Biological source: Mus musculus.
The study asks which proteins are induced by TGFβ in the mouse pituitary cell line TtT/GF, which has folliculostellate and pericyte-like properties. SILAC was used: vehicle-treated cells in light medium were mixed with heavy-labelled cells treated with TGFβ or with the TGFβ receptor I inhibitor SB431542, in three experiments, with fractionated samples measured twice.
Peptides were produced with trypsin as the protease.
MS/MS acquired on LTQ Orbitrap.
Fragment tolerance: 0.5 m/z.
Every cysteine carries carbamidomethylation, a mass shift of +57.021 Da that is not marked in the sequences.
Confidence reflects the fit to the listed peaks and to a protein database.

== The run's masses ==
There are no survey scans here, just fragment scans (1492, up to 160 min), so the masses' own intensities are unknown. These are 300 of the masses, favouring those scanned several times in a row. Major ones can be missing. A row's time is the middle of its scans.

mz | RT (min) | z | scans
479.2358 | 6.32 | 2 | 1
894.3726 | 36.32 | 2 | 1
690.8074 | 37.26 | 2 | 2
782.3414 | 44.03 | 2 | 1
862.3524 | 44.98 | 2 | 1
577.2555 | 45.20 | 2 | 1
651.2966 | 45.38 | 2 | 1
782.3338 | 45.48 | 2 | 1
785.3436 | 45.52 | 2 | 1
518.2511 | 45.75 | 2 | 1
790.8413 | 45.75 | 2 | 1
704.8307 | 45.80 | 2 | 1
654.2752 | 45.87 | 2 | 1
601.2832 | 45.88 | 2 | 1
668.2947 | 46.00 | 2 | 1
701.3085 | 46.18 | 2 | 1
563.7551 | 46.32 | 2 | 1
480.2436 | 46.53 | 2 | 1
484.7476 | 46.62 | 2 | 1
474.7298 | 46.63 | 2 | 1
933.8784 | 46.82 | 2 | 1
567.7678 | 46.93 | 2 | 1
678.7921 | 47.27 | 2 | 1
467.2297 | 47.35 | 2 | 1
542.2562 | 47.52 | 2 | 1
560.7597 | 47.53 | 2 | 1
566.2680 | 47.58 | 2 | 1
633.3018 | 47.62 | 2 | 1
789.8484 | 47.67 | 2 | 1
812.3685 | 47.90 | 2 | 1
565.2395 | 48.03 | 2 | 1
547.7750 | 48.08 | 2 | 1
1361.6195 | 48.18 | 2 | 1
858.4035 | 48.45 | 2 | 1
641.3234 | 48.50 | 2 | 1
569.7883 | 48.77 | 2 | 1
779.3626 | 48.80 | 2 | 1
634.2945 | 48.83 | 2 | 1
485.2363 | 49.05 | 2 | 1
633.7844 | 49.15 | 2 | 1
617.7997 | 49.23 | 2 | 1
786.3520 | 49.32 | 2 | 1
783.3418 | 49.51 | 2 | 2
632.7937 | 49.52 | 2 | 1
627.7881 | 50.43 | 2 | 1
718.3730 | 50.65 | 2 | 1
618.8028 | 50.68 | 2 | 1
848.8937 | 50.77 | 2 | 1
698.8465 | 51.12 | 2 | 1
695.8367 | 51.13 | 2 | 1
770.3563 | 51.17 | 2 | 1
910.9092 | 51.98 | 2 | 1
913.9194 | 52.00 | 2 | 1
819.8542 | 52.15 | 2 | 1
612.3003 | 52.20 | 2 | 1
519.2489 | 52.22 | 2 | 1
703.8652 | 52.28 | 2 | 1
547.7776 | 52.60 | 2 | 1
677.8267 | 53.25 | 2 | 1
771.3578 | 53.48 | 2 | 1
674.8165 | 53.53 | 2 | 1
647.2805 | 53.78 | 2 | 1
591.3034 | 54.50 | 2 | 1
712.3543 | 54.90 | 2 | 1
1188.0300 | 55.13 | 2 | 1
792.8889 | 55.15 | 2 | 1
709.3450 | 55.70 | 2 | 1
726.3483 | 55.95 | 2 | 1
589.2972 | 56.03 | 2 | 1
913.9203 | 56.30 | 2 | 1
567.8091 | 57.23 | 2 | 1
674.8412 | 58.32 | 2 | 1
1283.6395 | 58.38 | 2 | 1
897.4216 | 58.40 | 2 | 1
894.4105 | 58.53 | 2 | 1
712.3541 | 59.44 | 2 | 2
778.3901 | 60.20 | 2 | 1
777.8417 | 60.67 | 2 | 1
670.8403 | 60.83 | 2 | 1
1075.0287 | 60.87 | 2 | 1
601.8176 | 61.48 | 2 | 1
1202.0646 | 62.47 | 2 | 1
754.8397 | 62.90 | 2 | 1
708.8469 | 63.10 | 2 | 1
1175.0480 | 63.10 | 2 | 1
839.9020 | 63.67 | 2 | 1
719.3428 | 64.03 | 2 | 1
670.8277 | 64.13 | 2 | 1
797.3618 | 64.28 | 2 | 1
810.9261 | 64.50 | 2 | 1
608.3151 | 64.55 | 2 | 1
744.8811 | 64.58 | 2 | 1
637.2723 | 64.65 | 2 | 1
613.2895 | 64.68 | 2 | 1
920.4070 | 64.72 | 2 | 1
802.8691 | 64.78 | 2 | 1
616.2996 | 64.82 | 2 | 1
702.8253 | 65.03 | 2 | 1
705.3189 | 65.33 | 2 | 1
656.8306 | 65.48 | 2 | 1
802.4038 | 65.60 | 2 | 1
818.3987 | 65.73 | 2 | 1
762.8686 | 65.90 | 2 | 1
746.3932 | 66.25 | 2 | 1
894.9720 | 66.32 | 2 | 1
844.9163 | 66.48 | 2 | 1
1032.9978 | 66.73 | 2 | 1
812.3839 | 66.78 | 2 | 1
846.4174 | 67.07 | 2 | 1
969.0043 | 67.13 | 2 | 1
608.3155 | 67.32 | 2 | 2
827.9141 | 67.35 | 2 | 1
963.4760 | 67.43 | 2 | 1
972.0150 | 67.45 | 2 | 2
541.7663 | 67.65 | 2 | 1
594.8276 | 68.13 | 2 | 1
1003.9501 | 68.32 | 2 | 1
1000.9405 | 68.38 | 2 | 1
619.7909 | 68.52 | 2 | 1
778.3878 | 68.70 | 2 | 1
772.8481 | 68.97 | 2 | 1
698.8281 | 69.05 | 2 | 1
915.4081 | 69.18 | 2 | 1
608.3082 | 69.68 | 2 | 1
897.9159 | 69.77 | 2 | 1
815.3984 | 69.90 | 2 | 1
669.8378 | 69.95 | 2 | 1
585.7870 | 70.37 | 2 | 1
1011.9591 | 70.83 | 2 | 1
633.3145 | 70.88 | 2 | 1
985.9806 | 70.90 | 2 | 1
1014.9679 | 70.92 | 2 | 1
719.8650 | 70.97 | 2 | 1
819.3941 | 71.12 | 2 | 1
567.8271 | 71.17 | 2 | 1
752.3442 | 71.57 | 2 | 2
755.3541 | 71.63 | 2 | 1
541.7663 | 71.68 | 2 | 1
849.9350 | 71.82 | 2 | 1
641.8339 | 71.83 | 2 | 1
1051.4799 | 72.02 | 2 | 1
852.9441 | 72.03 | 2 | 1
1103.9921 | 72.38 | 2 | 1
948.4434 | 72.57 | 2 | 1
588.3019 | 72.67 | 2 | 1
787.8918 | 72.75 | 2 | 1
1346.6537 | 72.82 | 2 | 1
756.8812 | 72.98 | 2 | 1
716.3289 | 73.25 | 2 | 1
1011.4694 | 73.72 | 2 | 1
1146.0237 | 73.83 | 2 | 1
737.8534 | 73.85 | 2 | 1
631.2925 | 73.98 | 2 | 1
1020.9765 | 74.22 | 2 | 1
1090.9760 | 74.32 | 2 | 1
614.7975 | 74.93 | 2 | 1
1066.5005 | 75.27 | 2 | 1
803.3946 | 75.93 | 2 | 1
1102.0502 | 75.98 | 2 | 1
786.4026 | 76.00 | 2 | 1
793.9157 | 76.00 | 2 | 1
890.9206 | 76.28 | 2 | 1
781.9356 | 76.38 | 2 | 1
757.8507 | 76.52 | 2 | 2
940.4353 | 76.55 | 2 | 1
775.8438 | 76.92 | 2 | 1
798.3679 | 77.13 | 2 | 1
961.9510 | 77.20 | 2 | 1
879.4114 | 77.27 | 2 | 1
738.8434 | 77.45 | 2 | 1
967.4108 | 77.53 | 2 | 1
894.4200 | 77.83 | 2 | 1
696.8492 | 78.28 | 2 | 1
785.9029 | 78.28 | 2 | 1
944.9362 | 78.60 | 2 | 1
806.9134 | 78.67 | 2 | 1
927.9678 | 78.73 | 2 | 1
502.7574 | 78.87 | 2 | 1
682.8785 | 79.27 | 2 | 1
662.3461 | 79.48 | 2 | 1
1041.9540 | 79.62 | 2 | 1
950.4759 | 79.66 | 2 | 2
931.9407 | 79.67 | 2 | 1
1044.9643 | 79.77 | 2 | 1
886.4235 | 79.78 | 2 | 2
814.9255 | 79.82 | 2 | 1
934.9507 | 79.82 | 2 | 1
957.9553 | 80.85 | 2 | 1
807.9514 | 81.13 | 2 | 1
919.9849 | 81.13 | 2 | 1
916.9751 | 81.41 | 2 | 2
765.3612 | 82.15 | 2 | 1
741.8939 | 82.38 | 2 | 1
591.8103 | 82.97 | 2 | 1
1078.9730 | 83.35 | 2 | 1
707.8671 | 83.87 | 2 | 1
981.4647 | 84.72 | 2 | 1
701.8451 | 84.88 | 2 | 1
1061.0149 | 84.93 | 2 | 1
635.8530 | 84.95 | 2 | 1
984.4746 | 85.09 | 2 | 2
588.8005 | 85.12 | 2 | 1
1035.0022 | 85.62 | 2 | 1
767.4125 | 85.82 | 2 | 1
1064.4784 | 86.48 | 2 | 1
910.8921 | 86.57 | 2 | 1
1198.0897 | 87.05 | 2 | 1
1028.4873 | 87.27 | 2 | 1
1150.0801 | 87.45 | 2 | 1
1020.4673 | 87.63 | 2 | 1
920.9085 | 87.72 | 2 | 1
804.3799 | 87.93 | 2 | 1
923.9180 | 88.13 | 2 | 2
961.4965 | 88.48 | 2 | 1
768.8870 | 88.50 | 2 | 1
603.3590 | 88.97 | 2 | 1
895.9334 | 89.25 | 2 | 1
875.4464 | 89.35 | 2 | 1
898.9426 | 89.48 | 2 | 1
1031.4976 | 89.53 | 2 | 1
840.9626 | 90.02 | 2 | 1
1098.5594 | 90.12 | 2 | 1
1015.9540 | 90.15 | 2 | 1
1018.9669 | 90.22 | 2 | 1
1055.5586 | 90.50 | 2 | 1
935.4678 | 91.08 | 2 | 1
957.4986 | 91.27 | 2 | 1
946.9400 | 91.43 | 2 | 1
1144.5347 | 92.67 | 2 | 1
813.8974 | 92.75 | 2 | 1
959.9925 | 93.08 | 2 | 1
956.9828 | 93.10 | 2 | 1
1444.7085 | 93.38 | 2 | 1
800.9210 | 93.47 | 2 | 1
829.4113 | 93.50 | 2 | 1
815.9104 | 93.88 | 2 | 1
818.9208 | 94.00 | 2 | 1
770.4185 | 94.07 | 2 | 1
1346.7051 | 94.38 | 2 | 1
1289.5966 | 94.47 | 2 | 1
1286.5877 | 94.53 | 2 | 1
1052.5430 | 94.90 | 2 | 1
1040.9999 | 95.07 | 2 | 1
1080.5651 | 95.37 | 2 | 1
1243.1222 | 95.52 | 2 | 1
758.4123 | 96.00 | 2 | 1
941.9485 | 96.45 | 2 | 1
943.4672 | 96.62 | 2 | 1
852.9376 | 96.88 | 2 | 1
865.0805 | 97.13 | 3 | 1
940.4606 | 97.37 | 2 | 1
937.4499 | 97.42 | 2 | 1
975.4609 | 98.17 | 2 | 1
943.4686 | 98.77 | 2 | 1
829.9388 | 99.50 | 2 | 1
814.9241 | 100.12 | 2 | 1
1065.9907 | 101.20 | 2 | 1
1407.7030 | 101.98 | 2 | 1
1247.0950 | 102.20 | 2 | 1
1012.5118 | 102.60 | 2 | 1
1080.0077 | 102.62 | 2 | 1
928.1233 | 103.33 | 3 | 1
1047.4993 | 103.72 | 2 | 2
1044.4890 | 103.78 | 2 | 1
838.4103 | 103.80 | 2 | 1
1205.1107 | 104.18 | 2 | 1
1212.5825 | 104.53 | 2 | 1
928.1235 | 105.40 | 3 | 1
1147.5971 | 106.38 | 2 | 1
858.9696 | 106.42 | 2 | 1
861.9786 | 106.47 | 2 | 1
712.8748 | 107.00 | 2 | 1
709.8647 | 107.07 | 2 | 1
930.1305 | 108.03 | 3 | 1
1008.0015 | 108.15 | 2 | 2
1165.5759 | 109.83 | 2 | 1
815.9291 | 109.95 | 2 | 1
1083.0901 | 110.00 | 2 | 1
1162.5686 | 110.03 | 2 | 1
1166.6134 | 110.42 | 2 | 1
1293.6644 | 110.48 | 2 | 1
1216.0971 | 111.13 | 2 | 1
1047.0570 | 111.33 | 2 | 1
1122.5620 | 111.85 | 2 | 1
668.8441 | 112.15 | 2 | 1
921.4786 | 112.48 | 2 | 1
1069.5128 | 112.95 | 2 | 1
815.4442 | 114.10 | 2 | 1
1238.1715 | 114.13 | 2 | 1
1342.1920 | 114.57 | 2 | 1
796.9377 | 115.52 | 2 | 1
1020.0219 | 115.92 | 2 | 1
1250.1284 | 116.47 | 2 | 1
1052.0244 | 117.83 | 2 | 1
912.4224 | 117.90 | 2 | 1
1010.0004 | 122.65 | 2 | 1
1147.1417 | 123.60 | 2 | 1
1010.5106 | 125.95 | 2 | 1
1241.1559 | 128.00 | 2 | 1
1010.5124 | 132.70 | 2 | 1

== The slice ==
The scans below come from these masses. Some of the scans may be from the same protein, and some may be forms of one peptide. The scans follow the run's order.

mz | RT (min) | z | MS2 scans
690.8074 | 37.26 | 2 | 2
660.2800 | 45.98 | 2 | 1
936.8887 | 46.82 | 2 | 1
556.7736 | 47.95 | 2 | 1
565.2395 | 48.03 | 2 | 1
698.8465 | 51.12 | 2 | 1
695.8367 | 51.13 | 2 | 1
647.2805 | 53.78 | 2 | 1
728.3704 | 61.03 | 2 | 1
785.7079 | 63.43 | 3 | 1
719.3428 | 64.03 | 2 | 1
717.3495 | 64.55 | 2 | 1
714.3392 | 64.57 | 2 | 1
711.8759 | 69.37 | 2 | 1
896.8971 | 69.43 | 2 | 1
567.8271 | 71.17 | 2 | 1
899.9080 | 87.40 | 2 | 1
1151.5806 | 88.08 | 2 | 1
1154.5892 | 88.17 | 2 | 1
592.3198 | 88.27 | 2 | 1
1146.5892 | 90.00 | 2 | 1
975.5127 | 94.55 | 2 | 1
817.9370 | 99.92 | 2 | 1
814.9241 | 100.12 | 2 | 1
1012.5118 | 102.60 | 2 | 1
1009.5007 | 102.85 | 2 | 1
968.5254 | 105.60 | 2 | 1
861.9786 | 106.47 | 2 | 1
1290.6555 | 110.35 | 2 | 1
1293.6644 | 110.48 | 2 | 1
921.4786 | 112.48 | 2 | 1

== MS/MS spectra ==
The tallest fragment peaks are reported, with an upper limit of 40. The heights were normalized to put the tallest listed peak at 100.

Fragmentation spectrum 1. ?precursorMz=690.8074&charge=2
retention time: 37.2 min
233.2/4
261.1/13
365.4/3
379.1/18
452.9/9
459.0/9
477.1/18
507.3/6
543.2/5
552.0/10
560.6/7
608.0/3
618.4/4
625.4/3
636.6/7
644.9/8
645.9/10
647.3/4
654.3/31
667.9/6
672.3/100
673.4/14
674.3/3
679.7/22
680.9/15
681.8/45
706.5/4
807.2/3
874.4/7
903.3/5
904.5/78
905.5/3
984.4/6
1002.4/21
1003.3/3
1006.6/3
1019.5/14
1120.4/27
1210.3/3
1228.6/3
Marked peaks: 379.1 y3 +PEK[Label:13C(6)] | 507.3 y4 +Q | 807.2 y7 +DGQ | 904.5 y8 +P | 452.9 y8^2 | 1019.5 y9 +D | 1120.4 y10 +T | 625.4 y11^2 +E | 261.1 b2 +ME | 477.1 b4 +TD | 874.4 b8 | 1002.4 b9 +Q | 1228.6 b11 +PE | 618.4 y5-NH3 | 459.0 b4-H2O | 984.4 b9-H2O | 1210.3 b11-H2O | 233.2 a2 | 681.8 precursor-H2O^2 | 905.5 y8+i | 1003.3 b9+i
Top hit: METDPDGQQPEK[Label:13C(6)]
Confidence in the match: 0.99

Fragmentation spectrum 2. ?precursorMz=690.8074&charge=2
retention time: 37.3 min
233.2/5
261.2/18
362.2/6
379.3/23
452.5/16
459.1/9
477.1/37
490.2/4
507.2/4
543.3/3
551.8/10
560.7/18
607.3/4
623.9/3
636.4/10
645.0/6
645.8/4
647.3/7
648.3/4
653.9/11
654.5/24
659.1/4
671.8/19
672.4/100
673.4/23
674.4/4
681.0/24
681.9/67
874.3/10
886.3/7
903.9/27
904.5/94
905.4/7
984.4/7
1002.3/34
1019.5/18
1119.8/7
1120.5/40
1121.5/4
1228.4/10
The same precursor as scan 1 and at about the same time. The peaks in common include that scan's b8, b9, b11, y3, y4, y8, y9 and y10.
Marked peaks: 379.3 y3 +PEK[Label:13C(6)] | 507.2 y4 +Q | 904.5 y8 | 1019.5 y9 +D | 1120.5 y10 +T | 560.7 y10^2 | 261.2 b2 +ME | 477.1 b4 +TD | 874.3 b8 | 1002.3 b9 +Q | 1228.4 b11 +PE | 490.2 y4-NH3 | 886.3 y8-H2O | 551.8 y10-H2O^2 | 459.1 b4-H2O | 984.4 b9-H2O | 233.2 a2 | 681.9 precursor-H2O^2 | 905.4 y8+i | 1121.5 y10+i
Top hit: METDPDGQQPEK[Label:13C(6)]
Confidence in the match: 0.99

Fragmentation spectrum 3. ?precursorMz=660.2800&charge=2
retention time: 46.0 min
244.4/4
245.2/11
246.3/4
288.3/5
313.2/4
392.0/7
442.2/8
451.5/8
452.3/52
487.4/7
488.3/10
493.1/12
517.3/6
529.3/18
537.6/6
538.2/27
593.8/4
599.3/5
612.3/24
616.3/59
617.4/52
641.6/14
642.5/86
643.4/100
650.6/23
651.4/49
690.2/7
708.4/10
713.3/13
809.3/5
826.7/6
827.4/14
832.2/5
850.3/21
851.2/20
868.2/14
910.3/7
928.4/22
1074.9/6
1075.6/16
Marked peaks: 452.3 y4 | 612.3 y5 +C | 713.3 y6 +T | 827.4 y7 +N | 928.4 y8 +T | 1075.6 y9 +F | 538.2 y9^2 | 245.2 b2 +DE | 392.0 b3 +F | 493.1 b4 +T | 708.4 b6 +NT | 868.2 b7 +C | 809.3 y7-H2O | 910.3 y8-H2O | 529.3 y9-H2O^2 | 593.8 y10-H2O^2 | 690.2 b6-H2O | 850.3 b7-H2O | 651.4 precursor-H2O^2
Top hit: DEFTNTCPSDK[Label:13C(6)]
Confidence in the match: 0.99

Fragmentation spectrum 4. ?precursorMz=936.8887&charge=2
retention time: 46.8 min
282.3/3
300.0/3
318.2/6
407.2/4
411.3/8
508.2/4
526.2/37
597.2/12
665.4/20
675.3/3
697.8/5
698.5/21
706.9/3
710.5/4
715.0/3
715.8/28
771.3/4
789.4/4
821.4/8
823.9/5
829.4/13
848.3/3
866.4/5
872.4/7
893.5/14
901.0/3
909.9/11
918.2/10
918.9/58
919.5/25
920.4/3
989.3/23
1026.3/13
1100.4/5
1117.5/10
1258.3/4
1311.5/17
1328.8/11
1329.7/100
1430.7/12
Marked peaks: 282.3 y2 +TR[Label:13C(6)] | 411.3 y3 +E | 526.2 y4 +D | 597.2 y5 +A | 698.5 y6 +T | 829.4 y7 +M | 989.3 y8 +C | 1117.5 y9 +Q | 1329.7 y11 +PD | 665.4 y11^2 | 1430.7 y12 +T | 715.8 y12^2 | 823.9 y14^2 +SE | 872.4 y15^2 +P | 508.2 y4-H2O | 1100.4 y9-NH3 | 1311.5 y11-H2O | 706.9 y12-H2O^2 | 771.3 y13-H2O^2 | 866.4 b8-H2O | 1026.3 b9-H2O | 1258.3 b11-H2O
Top hit: EPSETPDQCMTADETR[Label:13C(6)]
Confidence in the match: 0.99

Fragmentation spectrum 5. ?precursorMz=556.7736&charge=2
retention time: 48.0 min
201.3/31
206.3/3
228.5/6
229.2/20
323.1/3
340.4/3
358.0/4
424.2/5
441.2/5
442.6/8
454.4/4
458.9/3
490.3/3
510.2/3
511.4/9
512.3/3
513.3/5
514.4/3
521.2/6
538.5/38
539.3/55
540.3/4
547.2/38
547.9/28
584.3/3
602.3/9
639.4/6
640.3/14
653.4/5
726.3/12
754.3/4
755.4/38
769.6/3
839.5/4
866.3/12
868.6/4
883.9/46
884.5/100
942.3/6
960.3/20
Marked peaks: 323.1 y3 +GLK[Label:13C(6)] | 424.2 y4 +T | 511.4 y5 +S | 640.3 y6 +E | 755.4 y7 +D | 884.5 y8 +E | 229.2 b2 +DI | 602.3 b5 +EDE | 960.3 b9 | 490.3 y9-H2O^2 | 584.3 b5-H2O | 201.3 a2 | 547.9 precursor-H2O^2 | 512.3 y5+i
Top hit: DIEDESTGLK[Label:13C(6)]
Confidence in the match: 0.99

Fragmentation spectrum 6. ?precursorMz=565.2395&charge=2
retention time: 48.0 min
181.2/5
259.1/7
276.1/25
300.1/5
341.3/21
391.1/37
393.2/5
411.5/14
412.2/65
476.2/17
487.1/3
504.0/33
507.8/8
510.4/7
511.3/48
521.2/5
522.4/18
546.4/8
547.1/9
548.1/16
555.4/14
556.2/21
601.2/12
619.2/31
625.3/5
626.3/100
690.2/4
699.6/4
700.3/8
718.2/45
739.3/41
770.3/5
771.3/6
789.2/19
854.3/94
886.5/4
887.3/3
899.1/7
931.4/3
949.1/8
Marked peaks: 181.2 y1 +R[Label:13C(6)] | 341.3 y2 +C | 412.2 y3 +A | 511.3 y4 +V | 626.3 y5 +D | 739.3 y6 +L | 854.3 y7 +D | 507.8 y8^2 +C | 276.1 b2 +DC | 391.1 b3 +D | 504.0 b4 +L | 619.2 b5 +D | 718.2 b6 +V | 789.2 b7 +A | 949.1 b8 +C | 487.1 b4-NH3 | 601.2 b5-H2O | 700.3 b6-H2O | 771.3 b7-H2O | 931.4 b8-H2O | 476.2 a4 | 690.2 a6 | 556.2 precursor-H2O^2
Top hit: DCDLDVACR[Label:13C(6)]
Confidence in the match: 0.99

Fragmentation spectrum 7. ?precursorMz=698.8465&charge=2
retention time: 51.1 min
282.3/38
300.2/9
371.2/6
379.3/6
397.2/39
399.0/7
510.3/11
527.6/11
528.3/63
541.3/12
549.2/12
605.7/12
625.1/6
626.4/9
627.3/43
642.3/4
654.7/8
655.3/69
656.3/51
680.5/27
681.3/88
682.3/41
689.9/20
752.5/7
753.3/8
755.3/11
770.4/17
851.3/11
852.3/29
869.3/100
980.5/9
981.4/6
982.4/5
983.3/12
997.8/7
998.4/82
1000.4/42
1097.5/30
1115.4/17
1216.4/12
Marked peaks: 282.3 y2 +TR[Label:13C(6)] | 397.2 y3 +D | 627.3 y5 +VM | 755.3 y6 +Q | 869.3 y7 +N | 998.4 y8 +E | 1097.5 y9 +V | 549.2 y9^2 | 605.7 y10^2 +I | 300.2 b3 +ADI | 399.0 b4 +V | 642.3 b6 +EN | 770.4 b7 +Q | 1000.4 b9 +VM | 1115.4 b10 +D | 1216.4 b11 +T | 379.3 y3-H2O | 980.5 y8-H2O | 752.5 b7-H2O | 753.3 b7-NH3 | 371.2 a4 | 510.3 b5-H2O or y4-H2O | 528.3 y4 or b5 | 851.3 y7-H2O or b8-H2O | 852.3 b8-NH3 or y7-NH3 | 689.9 precursor-H2O^2
Top hit: ADIVENQVMDTR[Label:13C(6)]
Confidence in the match: 0.99

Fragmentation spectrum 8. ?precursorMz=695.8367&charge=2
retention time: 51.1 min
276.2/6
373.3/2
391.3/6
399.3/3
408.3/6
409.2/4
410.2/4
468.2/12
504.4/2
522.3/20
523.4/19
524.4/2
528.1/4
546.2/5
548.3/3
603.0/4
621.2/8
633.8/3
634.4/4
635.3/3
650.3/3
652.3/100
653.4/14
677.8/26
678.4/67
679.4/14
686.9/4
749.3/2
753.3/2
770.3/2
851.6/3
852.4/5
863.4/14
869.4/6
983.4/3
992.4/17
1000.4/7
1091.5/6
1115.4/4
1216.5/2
Against scan 7, this peptide measures about 6.02 Da lighter. Recurring here: scan 7's b4, b7, b9, b10 and b11. Moved by the same mass: scan 7's y2 to 276.2, y3 to 391.3, y5 to 621.2, y6 to 749.3, y7 to 863.4.
Marked peaks: 276.2 y2 +TR | 391.3 y3 +D | 522.3 y4 +M | 621.2 y5 +V | 749.3 y6 +Q | 863.4 y7 +N | 992.4 y8 +E | 1091.5 y9 +V | 546.2 y9^2 | 603.0 y10^2 +I | 399.3 b4 | 528.1 b5 +E | 770.3 b7 +NQ | 869.4 b8 +V | 1000.4 b9 +M | 1115.4 b10 +D | 1216.5 b11 +T | 373.3 y3-H2O | 753.3 b7-NH3 | 851.6 b8-H2O | 852.4 b8-NH3 | 983.4 b9-NH3 | 686.9 precursor-H2O^2
Top hit: ADIVENQVMDTR
Confidence in the match: 0.99

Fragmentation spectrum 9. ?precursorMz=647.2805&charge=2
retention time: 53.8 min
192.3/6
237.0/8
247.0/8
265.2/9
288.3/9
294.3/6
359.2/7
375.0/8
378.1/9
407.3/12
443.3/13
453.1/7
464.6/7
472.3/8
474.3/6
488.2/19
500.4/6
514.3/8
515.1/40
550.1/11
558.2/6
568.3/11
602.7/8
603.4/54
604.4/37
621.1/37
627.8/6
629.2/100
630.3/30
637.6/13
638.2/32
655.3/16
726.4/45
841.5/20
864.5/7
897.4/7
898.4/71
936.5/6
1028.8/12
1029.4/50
Marked peaks: 443.3 y3 +FDR[Label:13C(6)] | 558.2 y4 +D | 655.3 y5 +P | 726.4 y6 +A | 841.5 y7 +D | 898.4 y8 +G | 1029.4 y9 +M | 515.1 y9^2 | 265.2 b2 +YT | 453.1 b4 +MG | 568.3 b5 +D | 247.0 b2-H2O | 378.1 b3-H2O | 237.0 a2 | 638.2 precursor-H2O^2
Top hit: YTMGDAPDFDR[Label:13C(6)]
Confidence in the match: 0.99

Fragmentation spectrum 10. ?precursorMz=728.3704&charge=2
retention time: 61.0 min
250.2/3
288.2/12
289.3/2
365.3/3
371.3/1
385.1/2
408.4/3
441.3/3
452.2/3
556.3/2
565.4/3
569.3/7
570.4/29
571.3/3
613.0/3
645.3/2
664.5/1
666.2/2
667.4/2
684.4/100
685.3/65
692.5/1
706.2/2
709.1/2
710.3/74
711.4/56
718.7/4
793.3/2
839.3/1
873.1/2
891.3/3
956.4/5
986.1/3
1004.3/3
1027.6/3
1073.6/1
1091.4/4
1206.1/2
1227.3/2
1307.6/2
Marked peaks: 250.2 y2 +PK[Label:13C(6)] | 365.3 y3 +D | 452.2 y4 +S | 565.4 y5 +L | 956.4 y8 +YEV | 1027.6 y9 +A | 891.3 b8 | 1004.3 b9 +L | 1091.4 b10 +S | 645.3 b6-H2O
Top hit: EVAEAYEVLSDPK[Label:13C(6)]
Confidence in the match: 0.90

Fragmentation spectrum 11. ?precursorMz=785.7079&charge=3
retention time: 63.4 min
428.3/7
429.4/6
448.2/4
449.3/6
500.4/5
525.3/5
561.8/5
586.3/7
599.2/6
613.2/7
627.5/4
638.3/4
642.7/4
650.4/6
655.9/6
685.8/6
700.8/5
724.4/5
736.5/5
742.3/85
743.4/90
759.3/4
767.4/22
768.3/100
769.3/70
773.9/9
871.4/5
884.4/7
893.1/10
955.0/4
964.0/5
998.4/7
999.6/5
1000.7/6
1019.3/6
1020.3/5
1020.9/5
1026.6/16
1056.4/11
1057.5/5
Marked peaks: 500.4 y4 | 685.8 y13^2 | 736.5 y14^2 +T | 884.4 b8 | 586.3 b11^2 +TAD | 700.8 b13^2 +QT | 893.1 b17^2 | 964.0 b19^2 +AA | 638.3 b6-H2O | 1056.4 b10 or y10
Top hit: EGNPEEDITADQTNAQAAALYK[Label:13C(6)]
Confidence in the match: 0.90

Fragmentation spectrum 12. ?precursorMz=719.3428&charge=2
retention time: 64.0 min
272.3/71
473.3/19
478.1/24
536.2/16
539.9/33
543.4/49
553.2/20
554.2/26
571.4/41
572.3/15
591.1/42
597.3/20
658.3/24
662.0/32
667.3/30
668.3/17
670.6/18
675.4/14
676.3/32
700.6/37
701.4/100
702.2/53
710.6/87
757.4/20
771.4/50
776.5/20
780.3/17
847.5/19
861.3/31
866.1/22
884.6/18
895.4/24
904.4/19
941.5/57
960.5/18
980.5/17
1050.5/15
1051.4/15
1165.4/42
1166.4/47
Marked peaks: 543.4 y4 | 658.3 y5 +D | 771.4 y6 +L | 884.6 y7 +I | 941.5 y8 +G | 539.9 y9^2 +H | 597.3 y10^2 +D | 662.0 y11^2 +E | 554.2 b5 | 667.3 b6 +I | 780.3 b7 +L | 895.4 b8 +D | 536.2 b5-H2O | 710.6 precursor-H2O^2 | 668.3 b6+i
Top hit: DEDHGILDQFSR[Label:13C(6)]
Confidence in the match: 0.99

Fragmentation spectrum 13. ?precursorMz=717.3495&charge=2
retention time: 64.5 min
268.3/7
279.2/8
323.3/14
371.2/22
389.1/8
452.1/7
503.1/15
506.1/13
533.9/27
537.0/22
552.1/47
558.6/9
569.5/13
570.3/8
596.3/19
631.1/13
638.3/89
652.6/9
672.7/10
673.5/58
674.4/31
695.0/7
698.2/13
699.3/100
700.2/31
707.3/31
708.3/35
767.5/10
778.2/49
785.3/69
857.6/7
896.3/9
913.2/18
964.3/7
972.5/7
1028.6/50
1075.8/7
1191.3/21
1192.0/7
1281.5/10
Marked peaks: 323.3 y3 +GLK[Label:13C(6)] | 452.1 y4 +E | 638.3 y6 +GE | 785.3 y7 +F | 913.2 y8 +Q | 1028.6 y9 +D | 1191.3 y10 +Y | 596.3 y10^2 | 652.6 y11^2 +I | 1281.5 b11 | 896.3 y8-NH3 | 389.1 b3-NH3 | 503.1 b4-H2O | 631.1 b5-H2O | 778.2 b6-H2O | 964.3 b8-H2O | 708.3 precursor-H2O^2
Top hit: EIYDQFGEEGLK[Label:13C(6)]
Confidence in the match: 0.99

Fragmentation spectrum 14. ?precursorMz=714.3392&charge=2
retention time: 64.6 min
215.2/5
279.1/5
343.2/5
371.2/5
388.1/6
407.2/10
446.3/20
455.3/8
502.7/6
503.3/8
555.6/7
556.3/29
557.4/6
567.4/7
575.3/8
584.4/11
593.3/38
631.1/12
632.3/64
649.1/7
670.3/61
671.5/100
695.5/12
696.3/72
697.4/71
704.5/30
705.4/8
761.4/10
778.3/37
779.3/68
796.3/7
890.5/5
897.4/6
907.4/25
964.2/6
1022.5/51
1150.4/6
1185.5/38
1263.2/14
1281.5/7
Relative to scan 13, the neutral mass is about 6.02 Da lighter. Shifted by that mass: that scan's y4 to 446.3, y6 to 632.3, y7 to 779.3, y8 to 907.4, y9 to 1022.5.
Marked peaks: 446.3 y4 | 575.3 y5 +E | 632.3 y6 +G | 779.3 y7 +F | 907.4 y8 +Q | 1022.5 y9 +D | 1185.5 y10 +Y | 593.3 y10^2 | 796.3 b6 | 761.4 y7-H2O | 890.5 y8-NH3 | 584.4 y10-H2O^2 | 388.1 b3-H2O | 503.3 b4-H2O | 778.3 b6-H2O | 964.2 b8-H2O | 1150.4 b10-H2O | 215.2 a2
Top hit: EIYDQFGEEGLK
Confidence in the match: 0.99

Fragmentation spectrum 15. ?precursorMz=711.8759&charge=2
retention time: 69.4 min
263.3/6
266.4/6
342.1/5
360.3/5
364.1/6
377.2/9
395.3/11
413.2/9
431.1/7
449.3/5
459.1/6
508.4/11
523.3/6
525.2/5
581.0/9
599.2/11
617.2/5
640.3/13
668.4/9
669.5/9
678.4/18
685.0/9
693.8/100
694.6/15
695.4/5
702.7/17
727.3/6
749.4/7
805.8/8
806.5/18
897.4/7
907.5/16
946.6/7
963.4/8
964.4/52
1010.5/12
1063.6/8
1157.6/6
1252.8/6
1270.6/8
Marked peaks: 266.4 y2 +IK[Label:13C(6)] | 395.3 y3 +E | 508.4 y4 +L | 678.4 y6 +GL | 749.4 y7 +A | 806.5 y8 +G | 907.5 y9 +T | 964.4 y10 +G | 1063.6 y11 +V | 459.1 b4 | 617.2 b6 +GT | 1157.6 b12 | 1270.6 b13 +I | 377.2 y3-H2O | 946.6 y10-H2O | 523.3 y11-H2O^2 | 581.0 y12-H2O^2 | 342.1 b3-H2O | 599.2 b6-H2O | 727.3 b8-H2O | 897.4 b10-H2O | 1010.5 b11-H2O | 1252.8 b13-H2O | 431.1 a4 | 702.7 precursor-H2O^2
Top hit: EDDVGTGAGLLEIK[Label:13C(6)]
Confidence in the match: 0.99

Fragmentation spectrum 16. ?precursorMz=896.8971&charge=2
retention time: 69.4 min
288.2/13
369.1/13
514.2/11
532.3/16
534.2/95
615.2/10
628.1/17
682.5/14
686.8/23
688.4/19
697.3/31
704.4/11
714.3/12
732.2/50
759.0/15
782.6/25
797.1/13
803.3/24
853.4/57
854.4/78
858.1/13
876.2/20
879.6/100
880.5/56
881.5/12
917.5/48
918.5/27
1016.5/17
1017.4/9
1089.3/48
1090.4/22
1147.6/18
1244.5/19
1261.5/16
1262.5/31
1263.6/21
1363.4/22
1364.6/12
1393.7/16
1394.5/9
Marked peaks: 288.2 y2 +LR | 532.3 y4 +ED | 688.4 y6 +GV | 803.3 y7 +D | 917.5 y8 +N | 1016.5 y9 +V | 1147.6 y10 +M | 1262.5 y11 +D | 1393.7 y12 +M | 697.3 y12^2 | 797.1 y14^2 +AQ | 1261.5 b12 | 514.2 b5-NH3 | 1244.5 b12-NH3 | 918.5 y8+i | 1017.4 y9+i | 1263.6 y11+i | 1394.5 y12+i
Top hit: EAAQMDMVNDGVEDLR
Confidence in the match: 0.99

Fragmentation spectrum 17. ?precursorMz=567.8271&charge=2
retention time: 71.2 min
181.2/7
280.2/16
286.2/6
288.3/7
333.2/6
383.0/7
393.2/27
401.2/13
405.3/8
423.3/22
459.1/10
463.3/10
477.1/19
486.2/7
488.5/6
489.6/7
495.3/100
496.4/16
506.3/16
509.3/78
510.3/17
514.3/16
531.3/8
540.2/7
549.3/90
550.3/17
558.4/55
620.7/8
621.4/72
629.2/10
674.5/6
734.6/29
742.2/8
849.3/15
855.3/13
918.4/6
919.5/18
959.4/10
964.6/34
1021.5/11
Marked peaks: 181.2 y1 +R[Label:13C(6)] | 280.2 y2 +V | 393.2 y3 +I | 506.3 y4 +L | 621.4 y5 +D | 734.6 y6 +I | 964.6 y8 +DD | 1021.5 y9 +G | 286.2 b3 +LGD | 401.2 b4 +D | 514.3 b5 +I | 629.2 b6 +D | 855.3 b8 +LI | 488.5 y4-H2O | 383.0 b4-H2O | 486.2 a5 | 558.4 precursor-H2O^2
Top hit: LGDDIDLIVR[Label:13C(6)]
Confidence in the match: 0.99

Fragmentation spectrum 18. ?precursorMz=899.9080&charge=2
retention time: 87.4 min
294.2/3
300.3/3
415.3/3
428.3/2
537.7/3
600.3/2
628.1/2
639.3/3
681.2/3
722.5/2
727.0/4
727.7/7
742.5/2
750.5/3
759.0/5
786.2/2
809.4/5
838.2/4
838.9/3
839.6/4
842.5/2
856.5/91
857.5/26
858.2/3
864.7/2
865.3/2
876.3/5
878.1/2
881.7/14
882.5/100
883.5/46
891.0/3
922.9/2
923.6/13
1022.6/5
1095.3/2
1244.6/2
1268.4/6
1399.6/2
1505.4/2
Against scan 16, the neutral mass is about 6.02 Da heavier. Shifted by that mass: that scan's y2 to 294.2, y7 to 809.4, y8 to 923.6, y9 to 1022.6, y12 to 1399.6.
Marked peaks: 294.2 y2 +LR[Label:13C(6)] | 809.4 y7 | 923.6 y8 +N | 1022.6 y9 +V | 1399.6 y12 +MDM | 876.3 b8 | 628.1 b6-H2O | 858.2 b8-H2O | 1244.6 b12-NH3 | 891.0 precursor-H2O^2
Top hit: EAAQMDMVNDGVEDLR[Label:13C(6)]
Confidence in the match: 0.90

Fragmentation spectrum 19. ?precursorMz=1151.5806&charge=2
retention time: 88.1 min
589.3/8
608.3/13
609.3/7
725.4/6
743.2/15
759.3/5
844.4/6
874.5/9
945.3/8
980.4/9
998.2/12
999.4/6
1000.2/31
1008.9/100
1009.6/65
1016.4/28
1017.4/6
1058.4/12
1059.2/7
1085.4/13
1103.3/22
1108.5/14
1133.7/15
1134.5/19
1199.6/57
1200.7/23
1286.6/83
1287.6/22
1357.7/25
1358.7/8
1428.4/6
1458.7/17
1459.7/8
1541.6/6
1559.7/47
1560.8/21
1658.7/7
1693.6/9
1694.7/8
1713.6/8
Marked peaks: 589.3 y5 | 759.3 y7 +AV | 874.5 y8 +D | 1199.6 y11 +PLD | 1286.6 y12 +S | 1357.7 y13 +A | 1458.7 y14 +T | 1559.7 y15 +T | 1658.7 y16 +V | 1008.9 y19^2 +PCT | 1058.4 y20^2 +V | 743.2 b7 | 844.4 b8 +T | 945.3 b9 +T | 1016.4 b10 +A | 1713.6 b17 | 1541.6 y15-H2O | 1000.2 y19-H2O^2 | 725.4 b7-H2O | 1085.4 b11-H2O | 1017.4 b10+i | 1200.7 y11+i | 1287.6 y12+i | 1358.7 y13+i | 1459.7 y14+i | 1560.8 y15+i
Top hit: GEVPCTVTTASPLDDAVLSELK
Confidence in the match: 0.99

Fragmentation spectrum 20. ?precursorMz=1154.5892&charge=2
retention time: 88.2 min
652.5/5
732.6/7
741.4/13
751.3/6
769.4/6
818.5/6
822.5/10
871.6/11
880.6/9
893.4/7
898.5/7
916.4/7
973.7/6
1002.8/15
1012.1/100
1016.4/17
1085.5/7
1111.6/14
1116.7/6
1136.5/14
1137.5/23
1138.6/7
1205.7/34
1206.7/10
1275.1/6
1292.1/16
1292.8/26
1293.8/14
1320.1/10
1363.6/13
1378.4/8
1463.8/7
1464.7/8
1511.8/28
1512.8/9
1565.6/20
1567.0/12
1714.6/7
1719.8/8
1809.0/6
Against scan 19, the neutral mass is about 6.02 Da heavier. Shared peaks include scan 19's b10. Shifted by that mass: that scan's y8 to 880.6, y11 to 1205.7, y12 to 1292.8, y13 to 1363.6, y14 to 1464.7.
Marked peaks: 880.6 y8 | 1205.7 y11 +PLD | 1292.8 y12 +S | 1363.6 y13 +A | 1464.7 y14 +T | 1565.6 y15 +T | 1012.1 y19^2 | 1016.4 b10 | 1085.5 b11-H2O | 1809.0 b18-H2O | 1206.7 y11+i | 1293.8 y12+i
Top hit: GEVPCTVTTASPLDDAVLSELK[Label:13C(6)]
Confidence in the match: 0.90

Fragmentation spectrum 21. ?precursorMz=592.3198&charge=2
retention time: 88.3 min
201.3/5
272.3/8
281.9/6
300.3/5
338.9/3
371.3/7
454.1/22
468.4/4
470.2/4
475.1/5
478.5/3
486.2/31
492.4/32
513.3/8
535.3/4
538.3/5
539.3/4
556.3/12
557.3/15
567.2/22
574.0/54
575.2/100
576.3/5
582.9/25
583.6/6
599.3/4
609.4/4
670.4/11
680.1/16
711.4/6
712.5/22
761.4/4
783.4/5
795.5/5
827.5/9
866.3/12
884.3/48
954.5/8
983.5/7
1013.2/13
Marked peaks: 371.3 y3 +AFK[Label:13C(6)] | 486.2 y4 +D | 599.3 y5 +L | 712.5 y6 +L | 827.5 y7 +D | 983.5 y9 +VG | 492.4 y9^2 | 201.3 b2 +EA | 468.4 y4-H2O | 454.1 b5-H2O | 567.2 b6-H2O | 795.5 b8-H2O | 272.3 a3 | 557.3 a6 | 670.4 a7 | 866.3 b9-H2O or y8-H2O | 884.3 y8 or b9
Top hit: EAVGDLLDAFK[Label:13C(6)]
Confidence in the match: 0.99

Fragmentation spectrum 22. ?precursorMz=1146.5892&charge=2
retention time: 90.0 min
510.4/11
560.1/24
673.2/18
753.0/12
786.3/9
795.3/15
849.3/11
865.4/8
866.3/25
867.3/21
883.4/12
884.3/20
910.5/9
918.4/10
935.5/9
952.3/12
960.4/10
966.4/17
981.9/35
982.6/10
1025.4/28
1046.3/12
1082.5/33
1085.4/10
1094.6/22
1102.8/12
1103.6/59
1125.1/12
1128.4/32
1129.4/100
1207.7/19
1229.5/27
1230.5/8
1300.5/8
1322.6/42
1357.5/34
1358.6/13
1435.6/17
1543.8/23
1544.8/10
Marked peaks: 510.4 y4 | 966.4 y8 | 1094.6 y9 +Q | 1207.7 y10 +L | 1322.6 y11 +D | 1435.6 y12 +L | 981.9 y17^2 | 1025.4 y18^2 +S | 1082.5 y19^2 +I | 1085.4 b10 | 952.3 b9-H2O
Top hit: EISPDTTLLDLQNNDISELR[Label:13C(6)]
Confidence in the match: 0.90

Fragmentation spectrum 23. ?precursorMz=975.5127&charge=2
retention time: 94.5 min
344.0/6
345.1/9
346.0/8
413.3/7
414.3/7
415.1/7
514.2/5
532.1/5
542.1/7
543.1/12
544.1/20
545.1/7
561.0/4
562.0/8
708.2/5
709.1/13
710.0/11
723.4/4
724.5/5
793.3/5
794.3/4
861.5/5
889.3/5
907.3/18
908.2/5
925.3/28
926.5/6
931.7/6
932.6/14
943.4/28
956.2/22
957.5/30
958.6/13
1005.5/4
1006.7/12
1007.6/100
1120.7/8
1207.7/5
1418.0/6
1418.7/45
Marked peaks: 724.5 y6 | 1007.6 y9 +PAD | 1120.7 y10 +I | 561.0 y10^2 | 1207.7 y11 +S | 1418.7 y13 +PN | 532.1 b5 | 943.4 b9 | 413.3 b4-H2O | 514.2 b5-H2O | 925.3 b9-H2O
Top hit: EGDETPNSIPADIVFVIK[Label:13C(6)]
Confidence in the match: 0.90

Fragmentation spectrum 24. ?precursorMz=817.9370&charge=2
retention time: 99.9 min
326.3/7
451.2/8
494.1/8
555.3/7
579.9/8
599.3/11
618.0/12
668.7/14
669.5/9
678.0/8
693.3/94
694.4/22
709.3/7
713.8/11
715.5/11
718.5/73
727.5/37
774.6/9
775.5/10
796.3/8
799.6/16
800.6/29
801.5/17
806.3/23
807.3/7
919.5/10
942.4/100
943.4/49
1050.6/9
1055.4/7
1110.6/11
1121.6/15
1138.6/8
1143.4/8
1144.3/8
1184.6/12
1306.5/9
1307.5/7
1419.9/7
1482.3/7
Marked peaks: 451.2 y4 | 693.3 y6 +LE | 806.3 y7 +L | 1050.6 y9 +DE | 1121.6 y10 +A | 668.7 y12^2 +DV | 942.4 b9 | 1055.4 b10 +L | 1184.6 b11 +E | 694.4 y6+i | 807.3 y7+i | 943.4 b9+i
Top hit: AEVDVADELLENLAK[Label:13C(6)]
Confidence in the match: 0.99

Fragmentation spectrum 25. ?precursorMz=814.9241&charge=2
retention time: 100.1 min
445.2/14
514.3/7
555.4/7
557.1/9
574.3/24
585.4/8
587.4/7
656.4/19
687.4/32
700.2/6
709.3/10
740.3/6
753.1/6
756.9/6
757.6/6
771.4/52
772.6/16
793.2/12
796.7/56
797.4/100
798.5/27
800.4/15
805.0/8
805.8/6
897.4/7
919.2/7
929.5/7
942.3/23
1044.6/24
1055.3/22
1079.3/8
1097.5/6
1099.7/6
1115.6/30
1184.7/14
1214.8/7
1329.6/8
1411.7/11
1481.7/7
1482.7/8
Compared with scan 24, this peptide measures about 6.03 Da lighter. Shared peaks include that scan's b9 and b11. Moved by the same mass: that scan's y4 to 445.2, y6 to 687.4, y7 to 800.4, y9 to 1044.6, y10 to 1115.6.
Marked peaks: 445.2 y4 | 574.3 y5 +E | 687.4 y6 +L | 800.4 y7 +L | 929.5 y8 +E | 1044.6 y9 +D | 1115.6 y10 +A | 1214.8 y11 +V | 1329.6 y12 +D | 514.3 b5 | 585.4 b6 +A | 700.2 b7 +D | 942.3 b9 +EL | 1184.7 b11 +LE | 1411.7 b13 +NL | 1482.7 b14 +A | 1097.5 y10-H2O | 656.4 y12-H2O^2
Top hit: AEVDVADELLENLAK
Confidence in the match: 0.99

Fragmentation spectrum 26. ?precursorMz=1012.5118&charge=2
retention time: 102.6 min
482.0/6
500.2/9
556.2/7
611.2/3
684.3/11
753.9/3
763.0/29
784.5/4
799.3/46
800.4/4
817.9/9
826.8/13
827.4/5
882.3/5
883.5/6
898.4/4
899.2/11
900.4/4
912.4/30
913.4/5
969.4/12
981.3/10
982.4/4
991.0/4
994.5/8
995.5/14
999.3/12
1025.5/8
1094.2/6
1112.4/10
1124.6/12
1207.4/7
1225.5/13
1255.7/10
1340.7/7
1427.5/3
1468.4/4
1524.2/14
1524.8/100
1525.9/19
Marked peaks: 556.2 y4 | 684.3 y5 +Q | 799.3 y6 +D | 912.4 y7 +I | 1025.5 y8 +I | 1124.6 y9 +V | 1255.7 y10 +M | 1427.5 y12 +GD | 1524.8 y13 +P | 763.0 y13^2 | 826.8 y14^2 +Q | 500.2 b4 | 900.4 b8 | 999.3 b9 +V | 1112.4 b10 +I | 1225.5 b11 +I | 1340.7 b12 +D | 753.9 y13-H2O^2 | 817.9 y14-H2O^2 | 482.0 b4-H2O | 882.3 b8-H2O | 981.3 b9-H2O | 1207.4 b11-H2O | 800.4 y6+i | 913.4 y7+i | 1525.9 y13+i
Top hit: EEIQPGDMVIIDQFIDR[Label:13C(6)]
Confidence in the match: 0.99

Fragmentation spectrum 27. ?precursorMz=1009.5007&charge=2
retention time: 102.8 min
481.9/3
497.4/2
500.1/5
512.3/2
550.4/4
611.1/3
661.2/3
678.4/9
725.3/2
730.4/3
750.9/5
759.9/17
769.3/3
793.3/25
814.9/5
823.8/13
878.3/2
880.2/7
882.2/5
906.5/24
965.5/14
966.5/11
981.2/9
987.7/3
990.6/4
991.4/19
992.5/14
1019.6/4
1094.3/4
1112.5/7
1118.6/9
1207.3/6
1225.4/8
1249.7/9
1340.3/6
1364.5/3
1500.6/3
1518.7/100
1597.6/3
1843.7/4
Against scan 26, the neutral mass is about 6.02 Da lighter. Recurring here: scan 26's b4, b10 and b11. Moved by the same mass: scan 26's y4 to 550.4, y5 to 678.4, y6 to 793.3, y7 to 906.5, y8 to 1019.6.
Marked peaks: 550.4 y4 | 678.4 y5 +Q | 793.3 y6 +D | 906.5 y7 +I | 1019.6 y8 +I | 1118.6 y9 +V | 1249.7 y10 +M | 1364.5 y11 +D | 1518.7 y13 +PG | 759.9 y13^2 | 823.8 y14^2 +Q | 500.1 b4 | 769.3 b7 +PGD | 1112.5 b10 +MVI | 1225.4 b11 +I | 1843.7 b16 | 661.2 y5-NH3 | 1500.6 y13-H2O | 750.9 y13-H2O^2 | 814.9 y14-H2O^2 | 882.2 b8-H2O | 981.2 b9-H2O | 1094.3 b10-H2O | 1597.6 b14-H2O
Top hit: EEIQPGDMVIIDQFIDR
Confidence in the match: 0.99

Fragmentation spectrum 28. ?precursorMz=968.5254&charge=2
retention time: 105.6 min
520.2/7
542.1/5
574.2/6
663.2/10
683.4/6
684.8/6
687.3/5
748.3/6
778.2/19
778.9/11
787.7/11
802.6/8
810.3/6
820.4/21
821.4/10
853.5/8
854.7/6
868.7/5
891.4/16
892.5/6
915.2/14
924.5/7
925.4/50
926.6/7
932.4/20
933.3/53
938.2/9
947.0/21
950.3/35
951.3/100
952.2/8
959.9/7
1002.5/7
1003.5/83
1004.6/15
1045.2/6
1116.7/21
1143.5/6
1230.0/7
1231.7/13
Marked peaks: 520.2 y4 | 1003.5 y9 | 1116.7 y10 +L | 820.4 b7 | 933.3 b8 +L | 1143.5 b10 +PL | 1002.5 a9 | 821.4 b7+i | 1004.6 y9+i
Top hit: DSYIEVLLPLGTDPELR[Label:13C(6)]
Confidence in the match: 0.75

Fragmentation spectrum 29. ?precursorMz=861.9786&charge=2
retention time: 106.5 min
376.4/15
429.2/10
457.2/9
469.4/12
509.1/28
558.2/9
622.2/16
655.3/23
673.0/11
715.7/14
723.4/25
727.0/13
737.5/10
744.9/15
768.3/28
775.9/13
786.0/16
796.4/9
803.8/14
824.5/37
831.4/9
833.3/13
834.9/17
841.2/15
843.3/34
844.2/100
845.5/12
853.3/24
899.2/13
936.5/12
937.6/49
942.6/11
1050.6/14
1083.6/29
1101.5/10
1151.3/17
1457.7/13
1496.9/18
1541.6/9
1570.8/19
Marked peaks: 509.1 y4 | 622.2 y5 +L | 723.4 y6 +T | 824.5 y7 +T | 937.6 y8 +I | 469.4 y8^2 | 1050.6 y9 +I | 1496.9 y13 | 457.2 b4 | 673.0 b6 +DT | 1101.5 b10 | 1457.7 b13 +LEN | 1570.8 b14 +L | 655.3 b6-H2O | 768.3 b7-H2O | 1083.6 b10-H2O | 429.2 a4
Top hit: ILDDDTIITTLENLK[Label:13C(6)]
Confidence in the match: 0.99

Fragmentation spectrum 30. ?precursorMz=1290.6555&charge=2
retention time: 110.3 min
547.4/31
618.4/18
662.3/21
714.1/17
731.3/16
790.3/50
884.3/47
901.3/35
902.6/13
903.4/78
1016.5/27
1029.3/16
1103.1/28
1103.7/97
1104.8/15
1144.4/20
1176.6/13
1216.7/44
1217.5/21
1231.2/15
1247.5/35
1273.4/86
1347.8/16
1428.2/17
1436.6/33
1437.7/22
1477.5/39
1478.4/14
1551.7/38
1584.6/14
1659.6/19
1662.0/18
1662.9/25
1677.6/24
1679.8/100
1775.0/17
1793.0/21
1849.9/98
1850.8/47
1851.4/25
Marked peaks: 547.4 y5 | 662.3 y6 +D | 790.3 y7 +Q | 903.4 y8 +L | 1016.5 y9 +L | 1103.7 y10 +S | 1216.7 y11 +L | 1436.6 y13 +GY | 1551.7 y14 +D | 1679.8 y15 +Q | 1793.0 y16 +I | 1849.9 y17 +G | 1176.6 y21^2 | 618.4 b5 | 731.3 b6 +I | 901.3 b8 +GI | 1029.3 b9 +Q | 1144.4 b10 +D | 1477.5 b13 +GYL | 1677.6 b15 +SL | 1775.0 y16-H2O | 714.1 b6-NH3 | 884.3 b8-NH3 | 1347.8 b12-NH3 | 1659.6 b15-H2O | 1104.8 y10+i | 1217.5 y11+i | 1437.7 y13+i | 1478.4 b13+i | 1850.8 y17+i
Top hit: NDFQLIGIQDGYLSLLQDSGEVR
Confidence in the match: 0.99

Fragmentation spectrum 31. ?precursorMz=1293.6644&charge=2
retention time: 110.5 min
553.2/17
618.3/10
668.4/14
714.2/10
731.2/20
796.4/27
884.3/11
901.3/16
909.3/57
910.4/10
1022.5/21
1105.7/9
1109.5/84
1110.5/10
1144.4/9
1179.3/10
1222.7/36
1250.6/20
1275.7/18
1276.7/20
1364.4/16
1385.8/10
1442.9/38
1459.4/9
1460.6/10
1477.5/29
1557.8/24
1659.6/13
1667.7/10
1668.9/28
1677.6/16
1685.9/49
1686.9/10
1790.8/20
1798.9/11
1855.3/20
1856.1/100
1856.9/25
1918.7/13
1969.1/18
Compared with scan 30, this peptide measures about 6.02 Da heavier. Recurring here: that scan's b5, b6, b8, b10, b13 and b15. Shifted by that mass: that scan's y5 to 553.2, y6 to 668.4, y7 to 796.4, y8 to 909.3, y9 to 1022.5.
Marked peaks: 553.2 y5 | 668.4 y6 +D | 796.4 y7 +Q | 909.3 y8 +L | 1022.5 y9 +L | 1109.5 y10 +S | 1222.7 y11 +L | 1385.8 y12 +Y | 1442.9 y13 +G | 1557.8 y14 +D | 1685.9 y15 +Q | 1798.9 y16 +I | 1856.1 y17 +G | 1969.1 y18 +I | 1105.7 y20^2 +QL | 1179.3 y21^2 +F | 618.3 b5 | 731.2 b6 +I | 901.3 b8 +GI | 1144.4 b10 +QD | 1364.4 b12 +GY | 1477.5 b13 +L | 1677.6 b15 +SL | 1790.8 b16 +L | 1918.7 b17 +Q | 1667.7 y15-H2O | 714.2 b6-NH3 | 884.3 b8-NH3 | 1460.6 b13-NH3 | 1659.6 b15-H2O | 910.4 y8+i | 1110.5 y10+i | 1686.9 y15+i | 1856.9 y17+i
Top hit: NDFQLIGIQDGYLSLLQDSGEVR[Label:13C(6)]
Confidence in the match: 0.99

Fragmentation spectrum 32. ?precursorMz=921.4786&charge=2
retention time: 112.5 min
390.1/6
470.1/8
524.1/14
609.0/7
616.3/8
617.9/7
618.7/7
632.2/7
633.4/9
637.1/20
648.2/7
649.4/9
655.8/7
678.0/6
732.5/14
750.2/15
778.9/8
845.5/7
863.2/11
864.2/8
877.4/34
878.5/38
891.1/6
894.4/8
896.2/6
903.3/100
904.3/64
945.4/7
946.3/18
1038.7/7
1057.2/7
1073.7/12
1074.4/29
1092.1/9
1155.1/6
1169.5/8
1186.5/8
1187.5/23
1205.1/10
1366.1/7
Marked peaks: 732.5 y6 | 845.5 y7 +L | 946.3 y8 +T | 1074.4 y9 +Q | 1187.5 y10 +L | 896.2 b8 | 1169.5 y10-H2O | 524.1 b5-H2O | 637.1 b6-H2O | 750.2 b7-H2O
Top hit: EPAEDILQTLLDSTYK[Label:13C(6)]
Confidence in the match: 0.90

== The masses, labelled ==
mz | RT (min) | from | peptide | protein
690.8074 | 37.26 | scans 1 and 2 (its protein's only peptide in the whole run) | METDPDGQQPEK[Label:13C(6)] | Smarcc1 (rests on one peptide)
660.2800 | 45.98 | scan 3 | DEFTNTCPSDK[Label:13C(6)] | Clic4
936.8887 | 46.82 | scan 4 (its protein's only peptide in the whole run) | EPSETPDQCMTADETR[Label:13C(6)] | Cd44 (rests on one peptide)
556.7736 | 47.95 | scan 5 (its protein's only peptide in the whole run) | DIEDESTGLK[Label:13C(6)] | Serpinb1a (or a close relative) (rests on one peptide)
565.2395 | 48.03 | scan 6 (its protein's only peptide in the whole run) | DCDLDVACR[Label:13C(6)] | Aldh3a2 (or a close relative) (rests on one peptide)
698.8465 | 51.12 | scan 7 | ADIVENQVMDTR[Label:13C(6)] | Gstm1
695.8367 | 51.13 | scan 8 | ADIVENQVMDTR | Gstm1
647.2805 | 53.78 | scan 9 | YTMGDAPDFDR[Label:13C(6)] | Gstm1
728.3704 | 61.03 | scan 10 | EVAEAYEVLSDPK[Label:13C(6)] | Dnajb4
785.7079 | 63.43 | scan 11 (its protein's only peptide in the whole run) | EGNPEEDITADQTNAQAAALYK[Label:13C(6)] | Capg (rests on one peptide)
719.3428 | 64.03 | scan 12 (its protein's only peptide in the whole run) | DEDHGILDQFSR[Label:13C(6)] | Pakap (rests on one peptide)
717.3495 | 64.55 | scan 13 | EIYDQFGEEGLK[Label:13C(6)] | Dnajb4
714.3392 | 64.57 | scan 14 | EIYDQFGEEGLK | Dnajb4
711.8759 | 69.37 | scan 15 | EDDVGTGAGLLEIK[Label:13C(6)] | Cct3
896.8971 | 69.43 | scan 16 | EAAQMDMVNDGVEDLR | Gstp1
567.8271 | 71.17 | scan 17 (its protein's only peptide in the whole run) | LGDDIDLIVR[Label:13C(6)] | Eif3d (rests on one peptide)
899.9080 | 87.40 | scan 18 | EAAQMDMVNDGVEDLR[Label:13C(6)] | Gstp1
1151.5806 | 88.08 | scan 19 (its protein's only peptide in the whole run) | GEVPCTVTTASPLDDAVLSELK | Atp5po (rests on one peptide)
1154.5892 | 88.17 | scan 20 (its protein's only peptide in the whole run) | GEVPCTVTTASPLDDAVLSELK[Label:13C(6)] | Atp5po (rests on one peptide)
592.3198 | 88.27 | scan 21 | EAVGDLLDAFK[Label:13C(6)] | Eif4g1
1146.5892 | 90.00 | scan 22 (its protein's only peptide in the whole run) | EISPDTTLLDLQNNDISELR[Label:13C(6)] | Bgn (rests on one peptide)
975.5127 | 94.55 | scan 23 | EGDETPNSIPADIVFVIK[Label:13C(6)] | Dnajb4
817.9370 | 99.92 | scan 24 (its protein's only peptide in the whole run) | AEVDVADELLENLAK[Label:13C(6)] | Get4 (rests on one peptide)
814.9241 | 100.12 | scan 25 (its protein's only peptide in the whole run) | AEVDVADELLENLAK | Get4 (rests on one peptide)
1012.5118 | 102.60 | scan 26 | EEIQPGDMVIIDQFIDR[Label:13C(6)] | Mtap
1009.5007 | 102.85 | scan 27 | EEIQPGDMVIIDQFIDR | Mtap
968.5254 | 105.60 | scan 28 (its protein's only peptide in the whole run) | DSYIEVLLPLGTDPELR[Label:13C(6)] (uncertain) | Acot9 (or a close relative), if the peptide is right (rests on one peptide)
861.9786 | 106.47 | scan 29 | ILDDDTIITTLENLK[Label:13C(6)] | Dync1h1
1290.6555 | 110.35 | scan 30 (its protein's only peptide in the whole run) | NDFQLIGIQDGYLSLLQDSGEVR | Eif5a (rests on one peptide)
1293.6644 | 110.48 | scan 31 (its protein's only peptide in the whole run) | NDFQLIGIQDGYLSLLQDSGEVR[Label:13C(6)] | Eif5a (rests on one peptide)
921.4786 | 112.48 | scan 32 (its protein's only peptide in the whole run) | EPAEDILQTLLDSTYK[Label:13C(6)] | Cyp51a1 (rests on one peptide)

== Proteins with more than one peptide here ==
- Scans 7, 8 and 9: 2 peptides of Glutathione S-transferase Mu 1 (Gstm1, P10649). These scans cover residues 33-43 and 97-108 of its 218 residues.
- Scans 10, 13, 14 and 23: 3 peptides of DnaJ homolog subfamily B member 4 (Dnajb4, Q9D832). These scans cover residues 47-59, 62-73 and 219-236 of its 337 residues.